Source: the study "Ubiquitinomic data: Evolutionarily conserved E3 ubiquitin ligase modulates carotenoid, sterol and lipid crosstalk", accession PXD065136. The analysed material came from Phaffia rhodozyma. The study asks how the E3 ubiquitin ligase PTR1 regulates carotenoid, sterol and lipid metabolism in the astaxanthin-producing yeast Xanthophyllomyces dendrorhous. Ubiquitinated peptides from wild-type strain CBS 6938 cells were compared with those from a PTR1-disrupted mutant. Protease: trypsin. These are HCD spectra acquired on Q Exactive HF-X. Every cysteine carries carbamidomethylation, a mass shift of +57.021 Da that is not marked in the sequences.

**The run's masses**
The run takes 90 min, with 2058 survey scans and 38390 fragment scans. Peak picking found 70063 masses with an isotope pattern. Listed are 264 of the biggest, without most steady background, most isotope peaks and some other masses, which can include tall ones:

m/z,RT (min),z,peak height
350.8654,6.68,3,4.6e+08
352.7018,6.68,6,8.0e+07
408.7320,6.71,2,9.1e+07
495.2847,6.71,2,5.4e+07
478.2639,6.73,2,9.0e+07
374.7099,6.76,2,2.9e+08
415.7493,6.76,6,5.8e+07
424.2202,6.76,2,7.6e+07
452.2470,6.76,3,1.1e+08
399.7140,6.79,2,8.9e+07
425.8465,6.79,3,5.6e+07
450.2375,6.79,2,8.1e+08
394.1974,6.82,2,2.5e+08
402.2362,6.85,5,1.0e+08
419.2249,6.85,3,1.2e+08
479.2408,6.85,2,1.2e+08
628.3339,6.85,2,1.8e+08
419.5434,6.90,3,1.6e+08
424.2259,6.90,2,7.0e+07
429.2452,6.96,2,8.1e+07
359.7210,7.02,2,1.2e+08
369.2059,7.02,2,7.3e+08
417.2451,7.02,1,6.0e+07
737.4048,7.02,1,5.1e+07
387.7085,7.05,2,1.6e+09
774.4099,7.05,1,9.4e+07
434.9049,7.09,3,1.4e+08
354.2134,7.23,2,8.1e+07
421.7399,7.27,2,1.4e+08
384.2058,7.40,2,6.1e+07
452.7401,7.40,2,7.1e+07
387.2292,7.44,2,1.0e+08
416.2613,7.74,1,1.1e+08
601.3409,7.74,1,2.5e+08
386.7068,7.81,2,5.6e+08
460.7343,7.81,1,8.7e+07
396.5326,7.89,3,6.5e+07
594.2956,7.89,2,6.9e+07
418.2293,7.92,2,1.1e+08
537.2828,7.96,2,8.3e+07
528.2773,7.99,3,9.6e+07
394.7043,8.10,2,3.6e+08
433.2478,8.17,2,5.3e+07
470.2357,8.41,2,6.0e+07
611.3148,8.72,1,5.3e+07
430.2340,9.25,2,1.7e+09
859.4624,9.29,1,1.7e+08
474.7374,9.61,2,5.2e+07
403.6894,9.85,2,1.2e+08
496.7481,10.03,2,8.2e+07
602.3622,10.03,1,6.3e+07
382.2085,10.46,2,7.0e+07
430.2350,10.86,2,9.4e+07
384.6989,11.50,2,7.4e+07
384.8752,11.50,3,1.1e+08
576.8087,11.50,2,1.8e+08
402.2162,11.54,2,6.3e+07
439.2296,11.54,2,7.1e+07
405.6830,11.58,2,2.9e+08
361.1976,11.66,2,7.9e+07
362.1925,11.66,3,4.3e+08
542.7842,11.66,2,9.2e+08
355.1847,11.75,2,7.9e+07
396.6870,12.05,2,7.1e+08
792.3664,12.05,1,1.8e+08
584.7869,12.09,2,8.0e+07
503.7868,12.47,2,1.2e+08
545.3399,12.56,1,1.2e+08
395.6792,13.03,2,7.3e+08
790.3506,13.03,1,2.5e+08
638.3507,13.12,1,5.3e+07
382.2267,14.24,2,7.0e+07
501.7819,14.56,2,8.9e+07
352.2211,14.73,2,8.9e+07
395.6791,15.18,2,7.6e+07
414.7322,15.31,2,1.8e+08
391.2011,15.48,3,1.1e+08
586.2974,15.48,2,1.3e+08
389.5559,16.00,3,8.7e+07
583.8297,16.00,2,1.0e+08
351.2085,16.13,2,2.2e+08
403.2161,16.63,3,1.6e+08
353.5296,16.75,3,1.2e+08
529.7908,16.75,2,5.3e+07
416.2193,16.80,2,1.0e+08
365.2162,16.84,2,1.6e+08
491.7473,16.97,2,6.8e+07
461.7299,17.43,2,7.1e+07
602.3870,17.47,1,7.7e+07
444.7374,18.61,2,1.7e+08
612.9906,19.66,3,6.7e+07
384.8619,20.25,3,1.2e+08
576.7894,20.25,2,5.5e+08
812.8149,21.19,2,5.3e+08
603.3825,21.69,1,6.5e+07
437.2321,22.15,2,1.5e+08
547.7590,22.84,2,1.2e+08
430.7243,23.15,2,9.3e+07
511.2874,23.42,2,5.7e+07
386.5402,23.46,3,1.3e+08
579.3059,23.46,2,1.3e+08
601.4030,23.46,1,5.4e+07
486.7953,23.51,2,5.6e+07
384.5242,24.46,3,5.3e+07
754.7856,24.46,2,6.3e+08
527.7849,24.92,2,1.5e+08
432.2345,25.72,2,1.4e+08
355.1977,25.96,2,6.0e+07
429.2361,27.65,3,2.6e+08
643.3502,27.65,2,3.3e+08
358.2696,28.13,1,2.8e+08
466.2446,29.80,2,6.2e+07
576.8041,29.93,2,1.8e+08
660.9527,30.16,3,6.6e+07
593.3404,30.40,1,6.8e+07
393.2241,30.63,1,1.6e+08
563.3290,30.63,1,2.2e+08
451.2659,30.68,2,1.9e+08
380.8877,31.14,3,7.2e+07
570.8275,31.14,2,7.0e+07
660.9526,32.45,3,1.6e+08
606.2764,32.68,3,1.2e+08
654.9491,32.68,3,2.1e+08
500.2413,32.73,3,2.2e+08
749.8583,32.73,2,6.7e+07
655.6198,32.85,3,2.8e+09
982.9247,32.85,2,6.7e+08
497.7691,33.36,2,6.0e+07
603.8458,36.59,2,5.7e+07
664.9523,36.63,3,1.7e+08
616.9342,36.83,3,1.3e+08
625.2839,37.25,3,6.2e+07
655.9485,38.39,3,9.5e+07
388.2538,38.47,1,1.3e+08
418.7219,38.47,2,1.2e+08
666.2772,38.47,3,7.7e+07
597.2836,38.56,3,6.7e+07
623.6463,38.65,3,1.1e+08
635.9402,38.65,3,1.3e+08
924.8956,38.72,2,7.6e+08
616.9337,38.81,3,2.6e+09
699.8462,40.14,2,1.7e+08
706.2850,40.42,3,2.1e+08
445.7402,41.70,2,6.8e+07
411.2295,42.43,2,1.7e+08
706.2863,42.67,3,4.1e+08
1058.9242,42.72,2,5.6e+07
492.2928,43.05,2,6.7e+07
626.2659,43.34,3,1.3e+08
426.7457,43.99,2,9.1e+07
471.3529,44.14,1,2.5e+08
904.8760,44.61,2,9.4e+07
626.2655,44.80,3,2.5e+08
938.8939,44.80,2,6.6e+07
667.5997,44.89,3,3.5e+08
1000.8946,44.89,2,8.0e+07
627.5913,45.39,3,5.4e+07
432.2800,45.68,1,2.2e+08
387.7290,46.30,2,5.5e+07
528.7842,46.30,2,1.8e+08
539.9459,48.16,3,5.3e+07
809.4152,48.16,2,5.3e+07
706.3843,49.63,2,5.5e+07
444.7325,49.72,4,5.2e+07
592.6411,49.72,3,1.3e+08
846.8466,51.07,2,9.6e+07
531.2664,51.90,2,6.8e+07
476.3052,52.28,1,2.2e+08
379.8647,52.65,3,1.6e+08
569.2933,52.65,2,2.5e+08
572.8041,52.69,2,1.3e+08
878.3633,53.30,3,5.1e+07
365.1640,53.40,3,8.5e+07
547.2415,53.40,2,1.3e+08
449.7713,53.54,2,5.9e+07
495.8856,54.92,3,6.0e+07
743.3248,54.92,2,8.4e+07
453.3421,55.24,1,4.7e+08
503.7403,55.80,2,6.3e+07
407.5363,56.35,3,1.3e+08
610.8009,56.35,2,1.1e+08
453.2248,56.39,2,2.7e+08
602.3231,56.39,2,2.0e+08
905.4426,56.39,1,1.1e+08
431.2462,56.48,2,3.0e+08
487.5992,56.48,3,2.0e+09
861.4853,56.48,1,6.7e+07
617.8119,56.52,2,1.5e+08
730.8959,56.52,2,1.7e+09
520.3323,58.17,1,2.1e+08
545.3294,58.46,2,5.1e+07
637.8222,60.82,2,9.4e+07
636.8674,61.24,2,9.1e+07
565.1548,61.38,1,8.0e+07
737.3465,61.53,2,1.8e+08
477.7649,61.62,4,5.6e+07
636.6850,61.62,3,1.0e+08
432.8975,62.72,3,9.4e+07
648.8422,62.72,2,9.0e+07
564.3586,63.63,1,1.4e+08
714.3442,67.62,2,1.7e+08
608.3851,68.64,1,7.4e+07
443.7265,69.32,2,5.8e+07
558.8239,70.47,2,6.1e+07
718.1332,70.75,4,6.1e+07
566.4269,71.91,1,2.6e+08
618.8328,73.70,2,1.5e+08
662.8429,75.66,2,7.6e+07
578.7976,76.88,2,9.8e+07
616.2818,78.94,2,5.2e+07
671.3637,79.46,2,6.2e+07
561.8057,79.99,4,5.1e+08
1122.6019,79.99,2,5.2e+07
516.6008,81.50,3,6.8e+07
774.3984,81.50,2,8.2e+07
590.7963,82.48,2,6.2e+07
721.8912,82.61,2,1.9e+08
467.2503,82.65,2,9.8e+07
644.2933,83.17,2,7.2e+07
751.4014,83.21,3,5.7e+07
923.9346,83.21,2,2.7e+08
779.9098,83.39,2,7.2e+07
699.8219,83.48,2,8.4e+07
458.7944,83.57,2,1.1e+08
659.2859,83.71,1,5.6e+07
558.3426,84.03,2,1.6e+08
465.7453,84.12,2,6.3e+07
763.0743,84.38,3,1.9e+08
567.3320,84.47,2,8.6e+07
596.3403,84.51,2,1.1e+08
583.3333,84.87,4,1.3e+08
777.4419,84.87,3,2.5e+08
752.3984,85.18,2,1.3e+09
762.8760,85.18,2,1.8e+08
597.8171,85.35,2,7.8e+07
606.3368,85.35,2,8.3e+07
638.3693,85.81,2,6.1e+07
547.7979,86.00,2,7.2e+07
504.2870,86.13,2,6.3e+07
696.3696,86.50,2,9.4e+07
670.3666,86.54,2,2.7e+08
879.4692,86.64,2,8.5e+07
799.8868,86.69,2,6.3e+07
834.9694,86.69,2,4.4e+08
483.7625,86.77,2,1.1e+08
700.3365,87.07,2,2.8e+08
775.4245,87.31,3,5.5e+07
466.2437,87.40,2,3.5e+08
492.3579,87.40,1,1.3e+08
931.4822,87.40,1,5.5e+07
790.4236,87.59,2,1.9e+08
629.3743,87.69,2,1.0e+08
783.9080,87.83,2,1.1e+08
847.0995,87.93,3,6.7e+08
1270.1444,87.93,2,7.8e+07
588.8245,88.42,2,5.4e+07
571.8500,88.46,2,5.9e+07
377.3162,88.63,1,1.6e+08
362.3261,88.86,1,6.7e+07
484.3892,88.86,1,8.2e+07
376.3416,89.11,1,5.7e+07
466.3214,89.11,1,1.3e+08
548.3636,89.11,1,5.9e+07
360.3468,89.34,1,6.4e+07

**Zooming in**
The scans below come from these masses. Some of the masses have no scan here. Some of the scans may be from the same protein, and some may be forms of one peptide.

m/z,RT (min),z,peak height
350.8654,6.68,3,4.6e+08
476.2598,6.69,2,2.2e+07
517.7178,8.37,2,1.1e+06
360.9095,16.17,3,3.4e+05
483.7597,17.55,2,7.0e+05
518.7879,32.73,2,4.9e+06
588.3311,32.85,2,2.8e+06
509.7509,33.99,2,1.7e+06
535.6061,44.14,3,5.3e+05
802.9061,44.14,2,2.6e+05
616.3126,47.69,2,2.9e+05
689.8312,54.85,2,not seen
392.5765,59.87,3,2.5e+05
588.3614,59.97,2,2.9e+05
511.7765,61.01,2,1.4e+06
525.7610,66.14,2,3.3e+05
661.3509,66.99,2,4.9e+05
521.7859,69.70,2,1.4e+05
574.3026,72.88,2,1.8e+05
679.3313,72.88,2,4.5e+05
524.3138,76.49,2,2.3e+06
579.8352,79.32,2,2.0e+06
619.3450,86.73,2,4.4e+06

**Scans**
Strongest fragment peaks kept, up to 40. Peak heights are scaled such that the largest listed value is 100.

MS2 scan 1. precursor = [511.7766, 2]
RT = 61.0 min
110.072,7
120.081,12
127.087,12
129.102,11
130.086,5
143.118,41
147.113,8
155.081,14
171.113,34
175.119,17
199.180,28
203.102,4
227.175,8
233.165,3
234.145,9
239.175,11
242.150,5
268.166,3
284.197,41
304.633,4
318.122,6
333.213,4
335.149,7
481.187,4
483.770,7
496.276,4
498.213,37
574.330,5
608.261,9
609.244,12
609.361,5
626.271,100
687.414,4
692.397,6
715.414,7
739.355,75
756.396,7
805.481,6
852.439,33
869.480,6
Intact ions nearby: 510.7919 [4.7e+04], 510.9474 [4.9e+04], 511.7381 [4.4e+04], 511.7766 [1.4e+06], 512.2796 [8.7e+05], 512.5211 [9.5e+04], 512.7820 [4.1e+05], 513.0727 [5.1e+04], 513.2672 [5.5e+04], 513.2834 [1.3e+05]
Ions assigned: y1 (175.12), y2 (335.15), y3 (498.21), y4 (626.27), y5 (739.36), y6 (852.44), b2 (171.11), b3 (284.20), y2-NH3 (318.12), y3-NH3 (481.19), y4-H2O (608.26), y4-NH3 (609.24), a2 (143.12), internal LL-CO (199.18), internal LL (227.18), internal IQ (242.15)
Candidate sequences:
  GLLIQYCR - 0.99
From: Hsp90 chaperone protein kinase-targeting subunit (A0A0F7SUU7, Phaffia rhodozyma)

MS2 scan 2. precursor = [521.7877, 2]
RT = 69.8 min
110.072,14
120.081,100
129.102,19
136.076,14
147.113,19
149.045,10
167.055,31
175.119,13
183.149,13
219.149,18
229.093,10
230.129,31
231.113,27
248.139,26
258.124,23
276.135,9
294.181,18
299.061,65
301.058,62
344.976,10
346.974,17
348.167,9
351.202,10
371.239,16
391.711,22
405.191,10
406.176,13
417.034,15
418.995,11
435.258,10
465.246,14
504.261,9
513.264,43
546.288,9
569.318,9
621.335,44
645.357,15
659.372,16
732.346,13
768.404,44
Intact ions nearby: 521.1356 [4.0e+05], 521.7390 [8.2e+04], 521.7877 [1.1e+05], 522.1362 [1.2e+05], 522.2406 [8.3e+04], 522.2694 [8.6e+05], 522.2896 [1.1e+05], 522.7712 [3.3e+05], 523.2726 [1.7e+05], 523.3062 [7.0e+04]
Ions assigned: y1 (175.12), y5 (645.36), y6^2+ (391.71), y7^2+ (465.25), y4-NH3^2+ (258.12), imm(H) (110.07), imm(F) (120.08)
Candidate sequences:
  LFHLDELR - 0.99
From: Acyl-CoA synthetase (A0A0F7SRA7, Phaffia rhodozyma)

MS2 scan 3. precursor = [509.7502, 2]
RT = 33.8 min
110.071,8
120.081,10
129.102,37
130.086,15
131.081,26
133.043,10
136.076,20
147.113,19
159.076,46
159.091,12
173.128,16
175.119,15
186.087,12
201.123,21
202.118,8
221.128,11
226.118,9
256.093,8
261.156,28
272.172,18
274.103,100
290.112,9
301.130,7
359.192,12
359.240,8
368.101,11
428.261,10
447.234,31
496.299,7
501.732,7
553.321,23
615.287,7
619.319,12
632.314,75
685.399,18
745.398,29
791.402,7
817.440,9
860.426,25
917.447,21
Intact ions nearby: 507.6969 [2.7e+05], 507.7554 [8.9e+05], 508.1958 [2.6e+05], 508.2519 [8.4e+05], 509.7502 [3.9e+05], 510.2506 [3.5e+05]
Ions assigned: y1 (147.11), y2 (261.16), y3 (447.23), y5 (632.31), y6 (745.40), y7 (860.43), y8 (917.45), b2 (159.08), b3 (274.10), y1-H2O (129.10), y1-NH3 (130.09), y5-NH3 (615.29), b3-H2O (256.09), a2 (131.08), internal GQ (186.09), internal WN (301.13), imm(W) (159.09)
Candidate sequences:
  TGDIGQWNK - 0.99
From: Acyl-CoA synthetase (A0A0F7SRA7, Phaffia rhodozyma)

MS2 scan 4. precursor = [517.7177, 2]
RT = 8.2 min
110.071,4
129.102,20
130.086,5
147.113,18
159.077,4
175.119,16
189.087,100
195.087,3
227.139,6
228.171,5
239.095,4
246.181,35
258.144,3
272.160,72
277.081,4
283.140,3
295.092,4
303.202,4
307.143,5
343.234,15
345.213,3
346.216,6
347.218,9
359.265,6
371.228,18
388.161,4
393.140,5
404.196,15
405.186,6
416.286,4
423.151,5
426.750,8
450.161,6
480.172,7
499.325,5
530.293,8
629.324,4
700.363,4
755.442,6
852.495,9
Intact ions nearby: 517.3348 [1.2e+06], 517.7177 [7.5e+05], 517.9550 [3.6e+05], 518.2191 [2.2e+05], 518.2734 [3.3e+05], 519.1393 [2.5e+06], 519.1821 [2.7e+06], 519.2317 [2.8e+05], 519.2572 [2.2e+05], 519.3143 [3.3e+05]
Ions assigned: none made
Candidate sequences: no confident match

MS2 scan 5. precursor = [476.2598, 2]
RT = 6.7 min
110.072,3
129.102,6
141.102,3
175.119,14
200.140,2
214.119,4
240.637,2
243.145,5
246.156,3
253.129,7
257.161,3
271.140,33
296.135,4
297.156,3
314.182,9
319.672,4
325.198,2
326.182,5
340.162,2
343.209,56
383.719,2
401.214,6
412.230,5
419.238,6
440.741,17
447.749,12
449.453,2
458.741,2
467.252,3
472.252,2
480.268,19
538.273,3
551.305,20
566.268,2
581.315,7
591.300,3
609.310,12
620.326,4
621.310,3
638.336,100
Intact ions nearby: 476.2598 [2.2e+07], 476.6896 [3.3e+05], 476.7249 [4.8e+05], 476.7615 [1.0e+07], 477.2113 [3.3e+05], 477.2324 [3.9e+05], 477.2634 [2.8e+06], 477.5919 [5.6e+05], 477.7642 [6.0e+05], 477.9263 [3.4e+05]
Ions assigned: y1 (175.12), y2 (246.16), y3 (343.21), y4 (480.27), y4^2+ (240.64), y5 (551.31), y6 (638.34), y6^2+ (319.67), y7^2+ (440.74), b2 (314.18), b3 (401.21), b4 (472.25), b5 (609.31), y3-H2O (325.20), y3-NH3 (326.18), y6-H2O (620.33), y6-NH3 (621.31), b2-NH3 (297.16), b5-H2O (591.30), a5 (581.32), precursor-H2O^2+ (467.25), internal SAH (296.14), internal K(+114.04)SAH (538.27), imm(H) (110.07)
Candidate sequences:
  AK(+114.04)SAHPAR - 0.99
From: H/ACA ribonucleoprotein complex subunit NOP10 (A0A0F7SYB5, Phaffia rhodozyma)

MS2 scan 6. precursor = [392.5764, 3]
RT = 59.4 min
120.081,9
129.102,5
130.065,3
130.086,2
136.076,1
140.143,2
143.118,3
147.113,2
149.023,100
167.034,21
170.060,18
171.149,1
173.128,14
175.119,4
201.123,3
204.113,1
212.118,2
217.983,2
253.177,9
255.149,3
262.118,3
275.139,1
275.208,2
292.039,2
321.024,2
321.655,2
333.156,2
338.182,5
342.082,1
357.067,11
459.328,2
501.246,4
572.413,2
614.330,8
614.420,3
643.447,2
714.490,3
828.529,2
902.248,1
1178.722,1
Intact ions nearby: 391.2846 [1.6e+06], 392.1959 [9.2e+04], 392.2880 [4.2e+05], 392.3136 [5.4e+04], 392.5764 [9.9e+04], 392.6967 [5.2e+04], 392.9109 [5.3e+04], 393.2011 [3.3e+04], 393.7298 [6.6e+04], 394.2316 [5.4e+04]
Ions assigned: y1 (147.11), y2 (275.21), y4 (459.33), y5 (572.41), y6 (643.45), y7 (714.49), y8 (828.53), b2 (201.12), y1-H2O (129.10), y1-NH3 (130.09), a2 (173.13), imm(F) (120.08)
Candidate sequences:
  TVFNAALALKK - 0.99
From: Acyl-CoA synthetase (A0A0F7SRA7, Phaffia rhodozyma)

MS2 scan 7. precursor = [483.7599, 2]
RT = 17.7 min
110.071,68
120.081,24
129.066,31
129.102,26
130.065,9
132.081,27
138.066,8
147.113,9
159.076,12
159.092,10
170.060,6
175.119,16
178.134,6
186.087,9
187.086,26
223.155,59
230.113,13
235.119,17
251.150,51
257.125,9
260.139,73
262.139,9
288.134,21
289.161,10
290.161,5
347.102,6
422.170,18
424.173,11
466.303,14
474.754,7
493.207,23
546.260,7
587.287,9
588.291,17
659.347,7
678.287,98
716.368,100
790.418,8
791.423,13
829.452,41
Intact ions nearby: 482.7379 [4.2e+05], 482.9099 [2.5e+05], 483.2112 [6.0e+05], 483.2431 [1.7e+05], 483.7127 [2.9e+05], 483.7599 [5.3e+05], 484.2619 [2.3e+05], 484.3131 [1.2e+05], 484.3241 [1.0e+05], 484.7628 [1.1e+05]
Ions assigned: y1 (175.12), y3 (289.16), y5 (546.26), y6 (659.35), y7 (716.37), y8 (829.45), b2 (251.15), b3-H2O (290.16), a2 (223.16), precursor-H2O^2+ (474.75), imm(H) (110.07)
Candidate sequences:
  HLGLQEGGR - 0.99
From: Acyl-CoA synthetase (A0A0F7SRA7, Phaffia rhodozyma)

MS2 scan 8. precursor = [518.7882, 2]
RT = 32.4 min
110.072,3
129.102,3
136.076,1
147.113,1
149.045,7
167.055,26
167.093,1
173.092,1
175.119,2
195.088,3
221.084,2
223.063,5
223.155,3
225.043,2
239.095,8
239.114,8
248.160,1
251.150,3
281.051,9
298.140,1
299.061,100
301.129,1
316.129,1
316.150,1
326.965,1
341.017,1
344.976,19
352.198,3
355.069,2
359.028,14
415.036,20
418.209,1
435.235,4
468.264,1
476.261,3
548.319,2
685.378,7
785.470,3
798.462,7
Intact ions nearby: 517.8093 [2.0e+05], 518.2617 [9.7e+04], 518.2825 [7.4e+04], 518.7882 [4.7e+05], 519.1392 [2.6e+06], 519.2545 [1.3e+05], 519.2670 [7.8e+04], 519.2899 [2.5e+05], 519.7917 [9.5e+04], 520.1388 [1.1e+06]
Ions assigned: y1 (175.12), y3 (435.24), y4 (548.32), y5 (685.38), y6 (798.46), y7^2+ (468.26), b2 (239.11), b3 (352.20), y3-NH3 (418.21), imm(H) (110.07), imm(Y) (136.08)
Candidate sequences:
  THLHIPYR - 0.90
From: non-specific serine/threonine protein kinase (A0A0F7SIG9, Phaffia rhodozyma)

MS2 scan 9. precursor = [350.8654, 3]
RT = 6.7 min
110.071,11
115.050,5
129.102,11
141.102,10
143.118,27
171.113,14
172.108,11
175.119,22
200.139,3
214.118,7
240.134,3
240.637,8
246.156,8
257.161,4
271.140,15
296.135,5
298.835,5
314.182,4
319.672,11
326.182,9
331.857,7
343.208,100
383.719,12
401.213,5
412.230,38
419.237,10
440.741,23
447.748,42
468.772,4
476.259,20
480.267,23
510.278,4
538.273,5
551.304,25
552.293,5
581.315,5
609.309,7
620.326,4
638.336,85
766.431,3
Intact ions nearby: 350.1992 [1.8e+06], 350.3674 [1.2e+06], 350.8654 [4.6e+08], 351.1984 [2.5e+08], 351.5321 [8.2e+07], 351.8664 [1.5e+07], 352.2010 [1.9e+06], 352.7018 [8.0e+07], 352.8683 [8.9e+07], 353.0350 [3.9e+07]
Compared with scan 5, the neutral mass is about 99.07 Da heavier. The peaks in common include that scan's y2, y3, y4, y4^2+, y5, y6, y6^2+ and y7^2+.
Ions assigned: y1 (175.12), y2 (246.16), y3 (343.21), y3^2+ (172.11), y4 (480.27), y4^2+ (240.64), y5 (551.30), y6 (638.34), y6^2+ (319.67), y7^2+ (440.74), y8^2+ (476.26), b2 (171.11), y3-NH3 (326.18), y6-H2O (620.33), a2 (143.12), internal SAH (296.14), internal AK(+114.04) (314.18), internal AK(+114.04)S (401.21), internal K(+114.04)SAH (538.27), imm(H) (110.07)
Candidate sequences:
  VAK(+114.04)SAHPAR - 0.99
From: H/ACA ribonucleoprotein complex subunit NOP10 (A0A0F7SYB5, Phaffia rhodozyma)

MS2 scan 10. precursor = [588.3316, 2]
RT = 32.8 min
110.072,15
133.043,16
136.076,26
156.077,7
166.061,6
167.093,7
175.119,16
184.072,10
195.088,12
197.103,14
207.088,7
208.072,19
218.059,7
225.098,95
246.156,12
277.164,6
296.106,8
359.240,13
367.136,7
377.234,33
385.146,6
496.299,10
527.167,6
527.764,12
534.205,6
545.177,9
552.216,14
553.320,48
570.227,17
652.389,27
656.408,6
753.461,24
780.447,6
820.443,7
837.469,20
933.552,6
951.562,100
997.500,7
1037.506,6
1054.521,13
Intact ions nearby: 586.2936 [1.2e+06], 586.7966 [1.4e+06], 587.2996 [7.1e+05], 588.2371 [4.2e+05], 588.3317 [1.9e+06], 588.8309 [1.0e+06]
Ions assigned: y1 (175.12), y3 (359.24), y6 (656.41), y7 (753.46), y7^2+ (377.23), y9 (951.56), b2 (225.10), y9-H2O (933.55), b2-H2O (207.09), a2 (197.10), imm(H) (110.07)
Candidate sequences:
  SHPTPPVTALR - 0.99
From: RRM motif-containing protein (A0A0F7SMF2, Phaffia rhodozyma)

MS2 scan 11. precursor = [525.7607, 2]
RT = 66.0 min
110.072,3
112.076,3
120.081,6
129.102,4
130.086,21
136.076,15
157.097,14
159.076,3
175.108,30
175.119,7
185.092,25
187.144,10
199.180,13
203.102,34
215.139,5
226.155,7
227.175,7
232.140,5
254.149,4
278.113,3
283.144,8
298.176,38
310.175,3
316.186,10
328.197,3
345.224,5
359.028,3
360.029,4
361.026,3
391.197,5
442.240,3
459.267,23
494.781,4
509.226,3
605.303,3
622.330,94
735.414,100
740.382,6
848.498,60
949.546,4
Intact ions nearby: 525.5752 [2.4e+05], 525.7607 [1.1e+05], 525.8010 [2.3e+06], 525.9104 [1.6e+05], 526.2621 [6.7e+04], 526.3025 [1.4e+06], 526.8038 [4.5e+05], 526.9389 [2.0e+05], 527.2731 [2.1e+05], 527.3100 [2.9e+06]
Ions assigned: y2 (310.18), y6 (740.38), y1-H2O (129.10), y1-NH3 (130.09), y4-NH3 (509.23), a2 (283.14), imm(F) (120.08), imm(Y) (136.08)
Candidate sequences:
  YFTLSEYK - 0.90
From: Acyl-CoA synthetase (A0A0F7SRA7, Phaffia rhodozyma)
Probably co-isolated: TTILYNLGR (2+, m/z 525.80): y1 (175.12), b2 (203.10), y2 (232.14), b3 (316.19), y3 (345.22), y4 (459.27), y5 (622.33), y6 (735.41), y7 (848.50), y8 (949.55)

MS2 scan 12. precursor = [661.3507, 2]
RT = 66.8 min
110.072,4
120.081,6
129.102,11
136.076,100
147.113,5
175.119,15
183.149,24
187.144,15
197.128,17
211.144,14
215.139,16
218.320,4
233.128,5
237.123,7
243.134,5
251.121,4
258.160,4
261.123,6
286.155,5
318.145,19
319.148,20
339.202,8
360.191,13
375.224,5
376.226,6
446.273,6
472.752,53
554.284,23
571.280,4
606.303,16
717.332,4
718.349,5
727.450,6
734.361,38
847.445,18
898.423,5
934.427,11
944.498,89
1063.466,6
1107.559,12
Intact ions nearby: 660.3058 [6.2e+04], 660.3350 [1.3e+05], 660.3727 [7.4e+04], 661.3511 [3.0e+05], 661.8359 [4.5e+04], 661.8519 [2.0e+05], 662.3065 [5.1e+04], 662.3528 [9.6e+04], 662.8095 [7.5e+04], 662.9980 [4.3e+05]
Ions assigned: none made
Candidate sequences: no confident match

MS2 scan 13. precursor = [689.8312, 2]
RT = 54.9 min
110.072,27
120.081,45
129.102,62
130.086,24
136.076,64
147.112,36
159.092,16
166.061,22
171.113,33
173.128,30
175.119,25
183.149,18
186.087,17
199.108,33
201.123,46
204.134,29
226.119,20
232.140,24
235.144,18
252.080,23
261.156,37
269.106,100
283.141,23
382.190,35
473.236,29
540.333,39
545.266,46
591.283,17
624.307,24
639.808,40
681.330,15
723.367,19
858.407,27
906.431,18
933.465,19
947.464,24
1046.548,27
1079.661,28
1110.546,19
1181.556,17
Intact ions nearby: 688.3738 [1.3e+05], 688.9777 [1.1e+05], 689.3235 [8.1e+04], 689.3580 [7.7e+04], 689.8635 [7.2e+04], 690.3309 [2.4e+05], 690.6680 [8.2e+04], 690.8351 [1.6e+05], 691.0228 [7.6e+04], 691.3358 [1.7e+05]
Ions assigned: y1 (147.11), y2 (204.13), y5 (473.24), y10 (1110.55), y11^2+ (624.31), b2 (269.11), b3 (382.19), y1-H2O (129.10), y1-NH3 (130.09), y9-CH4SO (933.47), y10-CH4SO (1046.55), imm(H) (110.07), imm(Y) (136.08)
Candidate sequences:
  MHLM(+15.99)YTLGPDGK - 0.99
From: H/ACA ribonucleoprotein complex subunit NOP10 (A0A0F7SYB5, Phaffia rhodozyma)

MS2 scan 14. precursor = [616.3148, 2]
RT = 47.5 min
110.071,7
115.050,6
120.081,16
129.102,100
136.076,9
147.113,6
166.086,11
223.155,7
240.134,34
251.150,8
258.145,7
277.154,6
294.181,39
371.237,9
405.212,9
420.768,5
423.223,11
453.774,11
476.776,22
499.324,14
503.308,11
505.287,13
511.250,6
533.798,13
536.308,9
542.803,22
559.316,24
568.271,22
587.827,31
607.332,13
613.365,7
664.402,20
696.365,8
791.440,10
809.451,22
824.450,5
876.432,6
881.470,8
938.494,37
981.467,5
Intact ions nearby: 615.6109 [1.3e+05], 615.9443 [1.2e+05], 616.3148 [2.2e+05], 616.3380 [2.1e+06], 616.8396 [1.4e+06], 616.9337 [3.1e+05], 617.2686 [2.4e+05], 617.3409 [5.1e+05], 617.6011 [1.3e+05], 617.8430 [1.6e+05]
Ions assigned: y1 (147.11), y9 (981.47), b2 (251.15), y1-H2O (129.10), a2 (223.16), imm(H) (110.07), imm(Y) (136.08)
Candidate sequences:
  HLMYTLGPDGK - 0.60
  anything else - 0.40
From: H/ACA ribonucleoprotein complex subunit NOP10 (A0A0F7SYB5, Phaffia rhodozyma), if the peptide is right

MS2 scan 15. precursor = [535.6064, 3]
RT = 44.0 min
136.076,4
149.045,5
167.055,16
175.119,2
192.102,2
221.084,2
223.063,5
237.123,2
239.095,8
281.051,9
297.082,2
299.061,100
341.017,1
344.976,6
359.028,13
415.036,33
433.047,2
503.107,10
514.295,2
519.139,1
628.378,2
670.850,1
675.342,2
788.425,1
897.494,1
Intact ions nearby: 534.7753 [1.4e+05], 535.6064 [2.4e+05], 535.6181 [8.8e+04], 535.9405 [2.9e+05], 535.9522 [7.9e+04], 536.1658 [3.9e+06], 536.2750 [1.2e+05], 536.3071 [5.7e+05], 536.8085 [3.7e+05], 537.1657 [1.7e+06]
Ions assigned: y1 (175.12), y6 (675.34), y7 (788.43), y12^2+ (670.85), a2 (237.12), imm(Y) (136.08)
Candidate sequences:
  YTSINTHLGVEQSR - 0.90
From: non-specific serine/threonine protein kinase (A0A0F7SIG9, Phaffia rhodozyma)

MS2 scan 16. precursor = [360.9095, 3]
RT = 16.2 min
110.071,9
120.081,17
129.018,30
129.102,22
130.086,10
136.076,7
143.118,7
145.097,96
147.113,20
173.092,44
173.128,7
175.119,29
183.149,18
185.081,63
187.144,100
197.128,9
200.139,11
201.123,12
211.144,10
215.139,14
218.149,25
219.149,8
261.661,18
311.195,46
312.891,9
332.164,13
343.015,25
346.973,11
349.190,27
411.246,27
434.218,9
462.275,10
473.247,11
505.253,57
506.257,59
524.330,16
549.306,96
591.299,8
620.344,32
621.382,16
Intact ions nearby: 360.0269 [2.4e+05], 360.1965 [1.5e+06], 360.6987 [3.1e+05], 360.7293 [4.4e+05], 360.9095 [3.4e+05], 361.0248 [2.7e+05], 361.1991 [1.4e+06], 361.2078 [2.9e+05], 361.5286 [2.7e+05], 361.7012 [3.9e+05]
Ions assigned: y1 (147.11), y3^2+ (187.14), y8^3+ (312.89), y1-H2O (129.10), y1-NH3 (130.09)
Candidate sequences:
  SGPIKKPIIK - 0.60
  anything else - 0.40
From: RRM motif-containing protein (A0A0F7SMF2, Phaffia rhodozyma), if the peptide is right

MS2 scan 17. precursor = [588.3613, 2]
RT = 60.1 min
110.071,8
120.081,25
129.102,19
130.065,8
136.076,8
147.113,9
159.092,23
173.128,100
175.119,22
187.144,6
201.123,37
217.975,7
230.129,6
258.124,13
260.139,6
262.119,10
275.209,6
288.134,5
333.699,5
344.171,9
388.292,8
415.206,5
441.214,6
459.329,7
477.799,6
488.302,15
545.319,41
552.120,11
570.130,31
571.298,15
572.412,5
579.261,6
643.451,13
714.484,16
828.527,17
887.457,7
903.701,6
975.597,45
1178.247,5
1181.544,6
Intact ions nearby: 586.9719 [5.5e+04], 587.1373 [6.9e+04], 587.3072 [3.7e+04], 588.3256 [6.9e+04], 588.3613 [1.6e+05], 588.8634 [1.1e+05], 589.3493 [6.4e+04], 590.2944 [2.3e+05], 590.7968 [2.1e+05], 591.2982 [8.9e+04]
Same neutral mass as scan 6, at another charge. Recurring here: scan 6's b2, y1, y2, y4, y5, y6, y7 and y8.
Ions assigned: y1 (147.11), y2 (275.21), y3 (388.29), y4 (459.33), y5 (572.41), y6 (643.45), y7 (714.48), y8 (828.53), y9 (975.60), y9^2+ (488.30), b2 (201.12), y1-H2O (129.10), a2 (173.13), internal FN (262.12), imm(F) (120.08)
Candidate sequences:
  TVFNAALALKK - 0.99
From: Acyl-CoA synthetase (A0A0F7SRA7, Phaffia rhodozyma)

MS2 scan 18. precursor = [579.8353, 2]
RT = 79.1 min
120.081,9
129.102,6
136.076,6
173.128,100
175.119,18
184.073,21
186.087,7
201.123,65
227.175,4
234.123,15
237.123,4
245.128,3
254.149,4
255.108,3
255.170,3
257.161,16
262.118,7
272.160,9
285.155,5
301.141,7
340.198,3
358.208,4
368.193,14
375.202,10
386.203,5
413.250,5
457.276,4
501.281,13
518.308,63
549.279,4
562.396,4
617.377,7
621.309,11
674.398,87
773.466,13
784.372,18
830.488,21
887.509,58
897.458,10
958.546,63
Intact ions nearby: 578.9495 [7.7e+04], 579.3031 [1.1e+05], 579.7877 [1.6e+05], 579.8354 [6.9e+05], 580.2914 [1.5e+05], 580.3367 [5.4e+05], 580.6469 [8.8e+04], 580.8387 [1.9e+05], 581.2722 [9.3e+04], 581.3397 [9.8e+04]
Ions assigned: y1 (175.12), y4 (518.31), y5 (617.38), y6 (674.40), y7 (773.47), y8 (830.49), y9 (887.51), y10 (958.55), b2 (201.12), b3 (272.16), b5 (386.20), y2-NH3 (257.16), y4-NH3 (501.28), b3-H2O (254.15), b5-H2O (368.19), a2 (173.13), a5 (358.21), internal AGG (186.09), internal PF (245.13), internal AGGV (285.16), imm(F) (120.08)
Candidate sequences:
  SLAGGVGVPFVR - 0.99
From: non-specific serine/threonine protein kinase (A0A0F7SIG9, Phaffia rhodozyma)
Probably co-isolated: NFLYGFGNAR (2+, m/z 579.79): b2 (262.12), b3 (375.20), y6 (621.31), y7 (784.37), y8 (897.46)

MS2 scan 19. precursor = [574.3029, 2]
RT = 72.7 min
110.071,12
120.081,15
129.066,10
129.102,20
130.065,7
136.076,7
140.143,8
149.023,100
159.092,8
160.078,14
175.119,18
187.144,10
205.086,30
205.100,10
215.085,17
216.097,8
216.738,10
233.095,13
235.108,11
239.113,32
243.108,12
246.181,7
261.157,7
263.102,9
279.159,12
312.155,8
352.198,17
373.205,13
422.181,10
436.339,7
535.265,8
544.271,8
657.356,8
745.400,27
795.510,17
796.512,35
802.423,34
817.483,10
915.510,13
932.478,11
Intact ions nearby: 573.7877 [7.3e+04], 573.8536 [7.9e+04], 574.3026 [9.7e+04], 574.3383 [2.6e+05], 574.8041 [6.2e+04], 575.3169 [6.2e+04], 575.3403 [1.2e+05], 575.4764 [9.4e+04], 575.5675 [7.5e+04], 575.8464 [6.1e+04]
Ions assigned: y1 (175.12), y3 (422.18), y4 (535.27), y6 (745.40), y6^2+ (373.21), y7 (802.42), y8 (915.51), b2 (233.10), b2-H2O (215.09), a2 (205.10)
Candidate sequences:
  MTIGPLISCR - 0.99
From: RRM motif-containing protein (A0A0F7SMF2, Phaffia rhodozyma)

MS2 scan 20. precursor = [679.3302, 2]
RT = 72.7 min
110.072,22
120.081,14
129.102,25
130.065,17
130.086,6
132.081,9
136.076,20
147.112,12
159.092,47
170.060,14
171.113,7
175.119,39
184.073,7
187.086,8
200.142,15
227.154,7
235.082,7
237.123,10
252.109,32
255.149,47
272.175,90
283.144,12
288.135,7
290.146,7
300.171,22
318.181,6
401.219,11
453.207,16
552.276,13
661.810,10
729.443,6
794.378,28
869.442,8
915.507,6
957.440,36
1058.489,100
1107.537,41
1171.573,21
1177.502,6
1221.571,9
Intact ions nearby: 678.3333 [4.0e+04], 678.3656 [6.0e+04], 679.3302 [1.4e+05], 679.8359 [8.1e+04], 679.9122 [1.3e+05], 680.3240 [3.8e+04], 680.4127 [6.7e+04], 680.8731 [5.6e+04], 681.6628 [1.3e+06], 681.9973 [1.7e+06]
Ions assigned: y1 (175.12), y2 (290.15), y3 (453.21), y4 (552.28), y6 (794.38), y7 (957.44), y8 (1058.49), y9 (1171.57), b2 (300.17), b3 (401.22), a2 (272.18), imm(Y) (136.08), imm(W) (159.09)
Candidate sequences:
  WLTYNQVYDR - 0.99
From: Acyl-CoA synthetase (A0A0F7SRA7, Phaffia rhodozyma)

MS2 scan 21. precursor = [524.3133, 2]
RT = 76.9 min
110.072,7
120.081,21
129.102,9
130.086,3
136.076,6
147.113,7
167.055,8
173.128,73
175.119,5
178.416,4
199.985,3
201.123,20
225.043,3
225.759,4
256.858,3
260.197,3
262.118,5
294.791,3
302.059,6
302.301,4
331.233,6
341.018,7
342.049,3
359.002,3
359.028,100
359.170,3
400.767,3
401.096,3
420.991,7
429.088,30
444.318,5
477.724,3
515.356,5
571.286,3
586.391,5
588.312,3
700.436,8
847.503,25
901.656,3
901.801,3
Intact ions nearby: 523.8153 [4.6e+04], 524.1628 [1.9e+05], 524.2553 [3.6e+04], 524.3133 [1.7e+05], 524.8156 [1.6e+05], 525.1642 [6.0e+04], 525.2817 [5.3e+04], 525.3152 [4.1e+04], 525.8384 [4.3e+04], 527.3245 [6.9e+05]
Relative to scan 6, this peptide measures about 128.10 Da lighter. Shared peaks include scan 6's b2 and y1. Moved by the same mass: scan 6's y4 to 331.23 (y3 here), y5 to 444.32 (y4 here), y6 to 515.36 (y5 here), y7 to 586.39 (y6 here), y8 to 700.44 (y7 here).
Ions assigned: y1 (147.11), y2 (260.20), y3 (331.23), y4 (444.32), y5 (515.36), y6 (586.39), y7 (700.44), y8 (847.50), b2 (201.12), y1-H2O (129.10), y1-NH3 (130.09), a2 (173.13), internal FN (262.12), imm(F) (120.08)
Candidate sequences:
  TVFNAALALK - 0.99
From: Acyl-CoA synthetase (A0A0F7SRA7, Phaffia rhodozyma)

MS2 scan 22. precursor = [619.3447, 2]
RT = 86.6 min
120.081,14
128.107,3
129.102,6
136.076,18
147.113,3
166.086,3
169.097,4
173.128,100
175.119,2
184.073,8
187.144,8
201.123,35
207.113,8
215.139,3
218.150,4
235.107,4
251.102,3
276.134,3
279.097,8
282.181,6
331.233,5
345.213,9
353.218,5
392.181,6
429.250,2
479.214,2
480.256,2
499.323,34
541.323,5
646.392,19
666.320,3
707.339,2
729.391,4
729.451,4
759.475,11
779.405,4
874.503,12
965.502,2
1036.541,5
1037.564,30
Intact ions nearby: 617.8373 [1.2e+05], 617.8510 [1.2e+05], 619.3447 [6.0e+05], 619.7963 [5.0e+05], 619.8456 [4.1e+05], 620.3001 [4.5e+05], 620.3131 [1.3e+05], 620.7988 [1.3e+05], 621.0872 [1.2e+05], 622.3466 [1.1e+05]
Ions assigned: y1 (147.11), y2 (218.15), y3 (331.23), y5 (499.32), y6 (646.39), y7 (759.48), y8 (874.50), y9 (1037.56), b2 (201.12), b4 (479.21), y1-H2O (129.10), a2 (173.13), internal PA (169.10), internal YD-CO (251.10), internal YD (279.10), internal PAL (282.18), internal PALA (353.22), internal YDI (392.18), internal IFPA (429.25), imm(F) (120.08), imm(Y) (136.08)
Candidate sequences:
  TVYDIFPALAK - 0.99
From: Acyl-CoA synthetase (A0A0F7SRA7, Phaffia rhodozyma)

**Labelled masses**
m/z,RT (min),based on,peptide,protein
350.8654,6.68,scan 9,VAK(+114.04)SAHPAR,H/ACA ribonucleoprotein complex subunit NOP10 (A0A0F7SYB5)
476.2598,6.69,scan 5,AK(+114.04)SAHPAR,H/ACA ribonucleoprotein complex subunit NOP10 (A0A0F7SYB5)
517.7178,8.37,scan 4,unlabelled,-
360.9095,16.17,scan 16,SGPIKKPIIK (uncertain),"RRM motif-containing protein (A0A0F7SMF2), if the peptide is right"
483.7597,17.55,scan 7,HLGLQEGGR,Acyl-CoA synthetase (A0A0F7SRA7)
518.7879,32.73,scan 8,THLHIPYR,non-specific serine/threonine protein kinase (A0A0F7SIG9)
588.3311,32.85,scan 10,SHPTPPVTALR,RRM motif-containing protein (A0A0F7SMF2)
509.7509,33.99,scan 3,TGDIGQWNK,Acyl-CoA synthetase (A0A0F7SRA7)
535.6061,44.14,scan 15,YTSINTHLGVEQSR,non-specific serine/threonine protein kinase (A0A0F7SIG9)
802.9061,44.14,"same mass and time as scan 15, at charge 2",YTSINTHLGVEQSR,non-specific serine/threonine protein kinase (A0A0F7SIG9)
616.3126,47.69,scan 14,HLMYTLGPDGK (uncertain),"H/ACA ribonucleoprotein complex subunit NOP10 (A0A0F7SYB5), if the peptide is right"
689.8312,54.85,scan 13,MHLM(+15.99)YTLGPDGK,H/ACA ribonucleoprotein complex subunit NOP10 (A0A0F7SYB5)
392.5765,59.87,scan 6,TVFNAALALKK,Acyl-CoA synthetase (A0A0F7SRA7)
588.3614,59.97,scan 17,TVFNAALALKK,Acyl-CoA synthetase (A0A0F7SRA7)
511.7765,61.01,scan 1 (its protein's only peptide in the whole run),GLLIQYCR,Hsp90 chaperone protein kinase-targeting subunit (A0A0F7SUU7) (rests on one peptide)
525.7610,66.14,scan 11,YFTLSEYK,Acyl-CoA synthetase (A0A0F7SRA7)
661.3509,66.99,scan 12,unlabelled,-
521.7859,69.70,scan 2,LFHLDELR,Acyl-CoA synthetase (A0A0F7SRA7)
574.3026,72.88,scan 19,MTIGPLISCR,RRM motif-containing protein (A0A0F7SMF2)
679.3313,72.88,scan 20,WLTYNQVYDR,Acyl-CoA synthetase (A0A0F7SRA7)
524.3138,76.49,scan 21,TVFNAALALK,Acyl-CoA synthetase (A0A0F7SRA7)
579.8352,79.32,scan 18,SLAGGVGVPFVR,non-specific serine/threonine protein kinase (A0A0F7SIG9)
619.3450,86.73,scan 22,TVYDIFPALAK,Acyl-CoA synthetase (A0A0F7SRA7)

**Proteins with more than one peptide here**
- Scans 2, 3, 6, 7, 11, 17, 20, 21 and 22: 8 peptides of Acyl-CoA synthetase (A0A0F7SRA7, Phaffia rhodozyma). These scans cover residues 217-227, 267-284, 294-302, 417-424, 567-577 and 713-721 of its 879 residues.
- Scans 5, 9 and 13: 3 peptides of H/ACA ribonucleoprotein complex subunit NOP10 (A0A0F7SYB5, Phaffia rhodozyma). These scans cover residues 1-12 and 26-34 of its 64 residues. Scan 14 may belong here too.
- Scans 8, 15 and 18: 3 peptides of non-specific serine/threonine protein kinase (A0A0F7SIG9, Phaffia rhodozyma). These scans cover residues 100-111, 203-210 and 221-234 of its 408 residues.
- Scans 10 and 19: 2 peptides of RRM motif-containing protein (A0A0F7SMF2, Phaffia rhodozyma). These scans cover residues 15-25 and 72-81 of its 268 residues. Scan 16 may belong here too.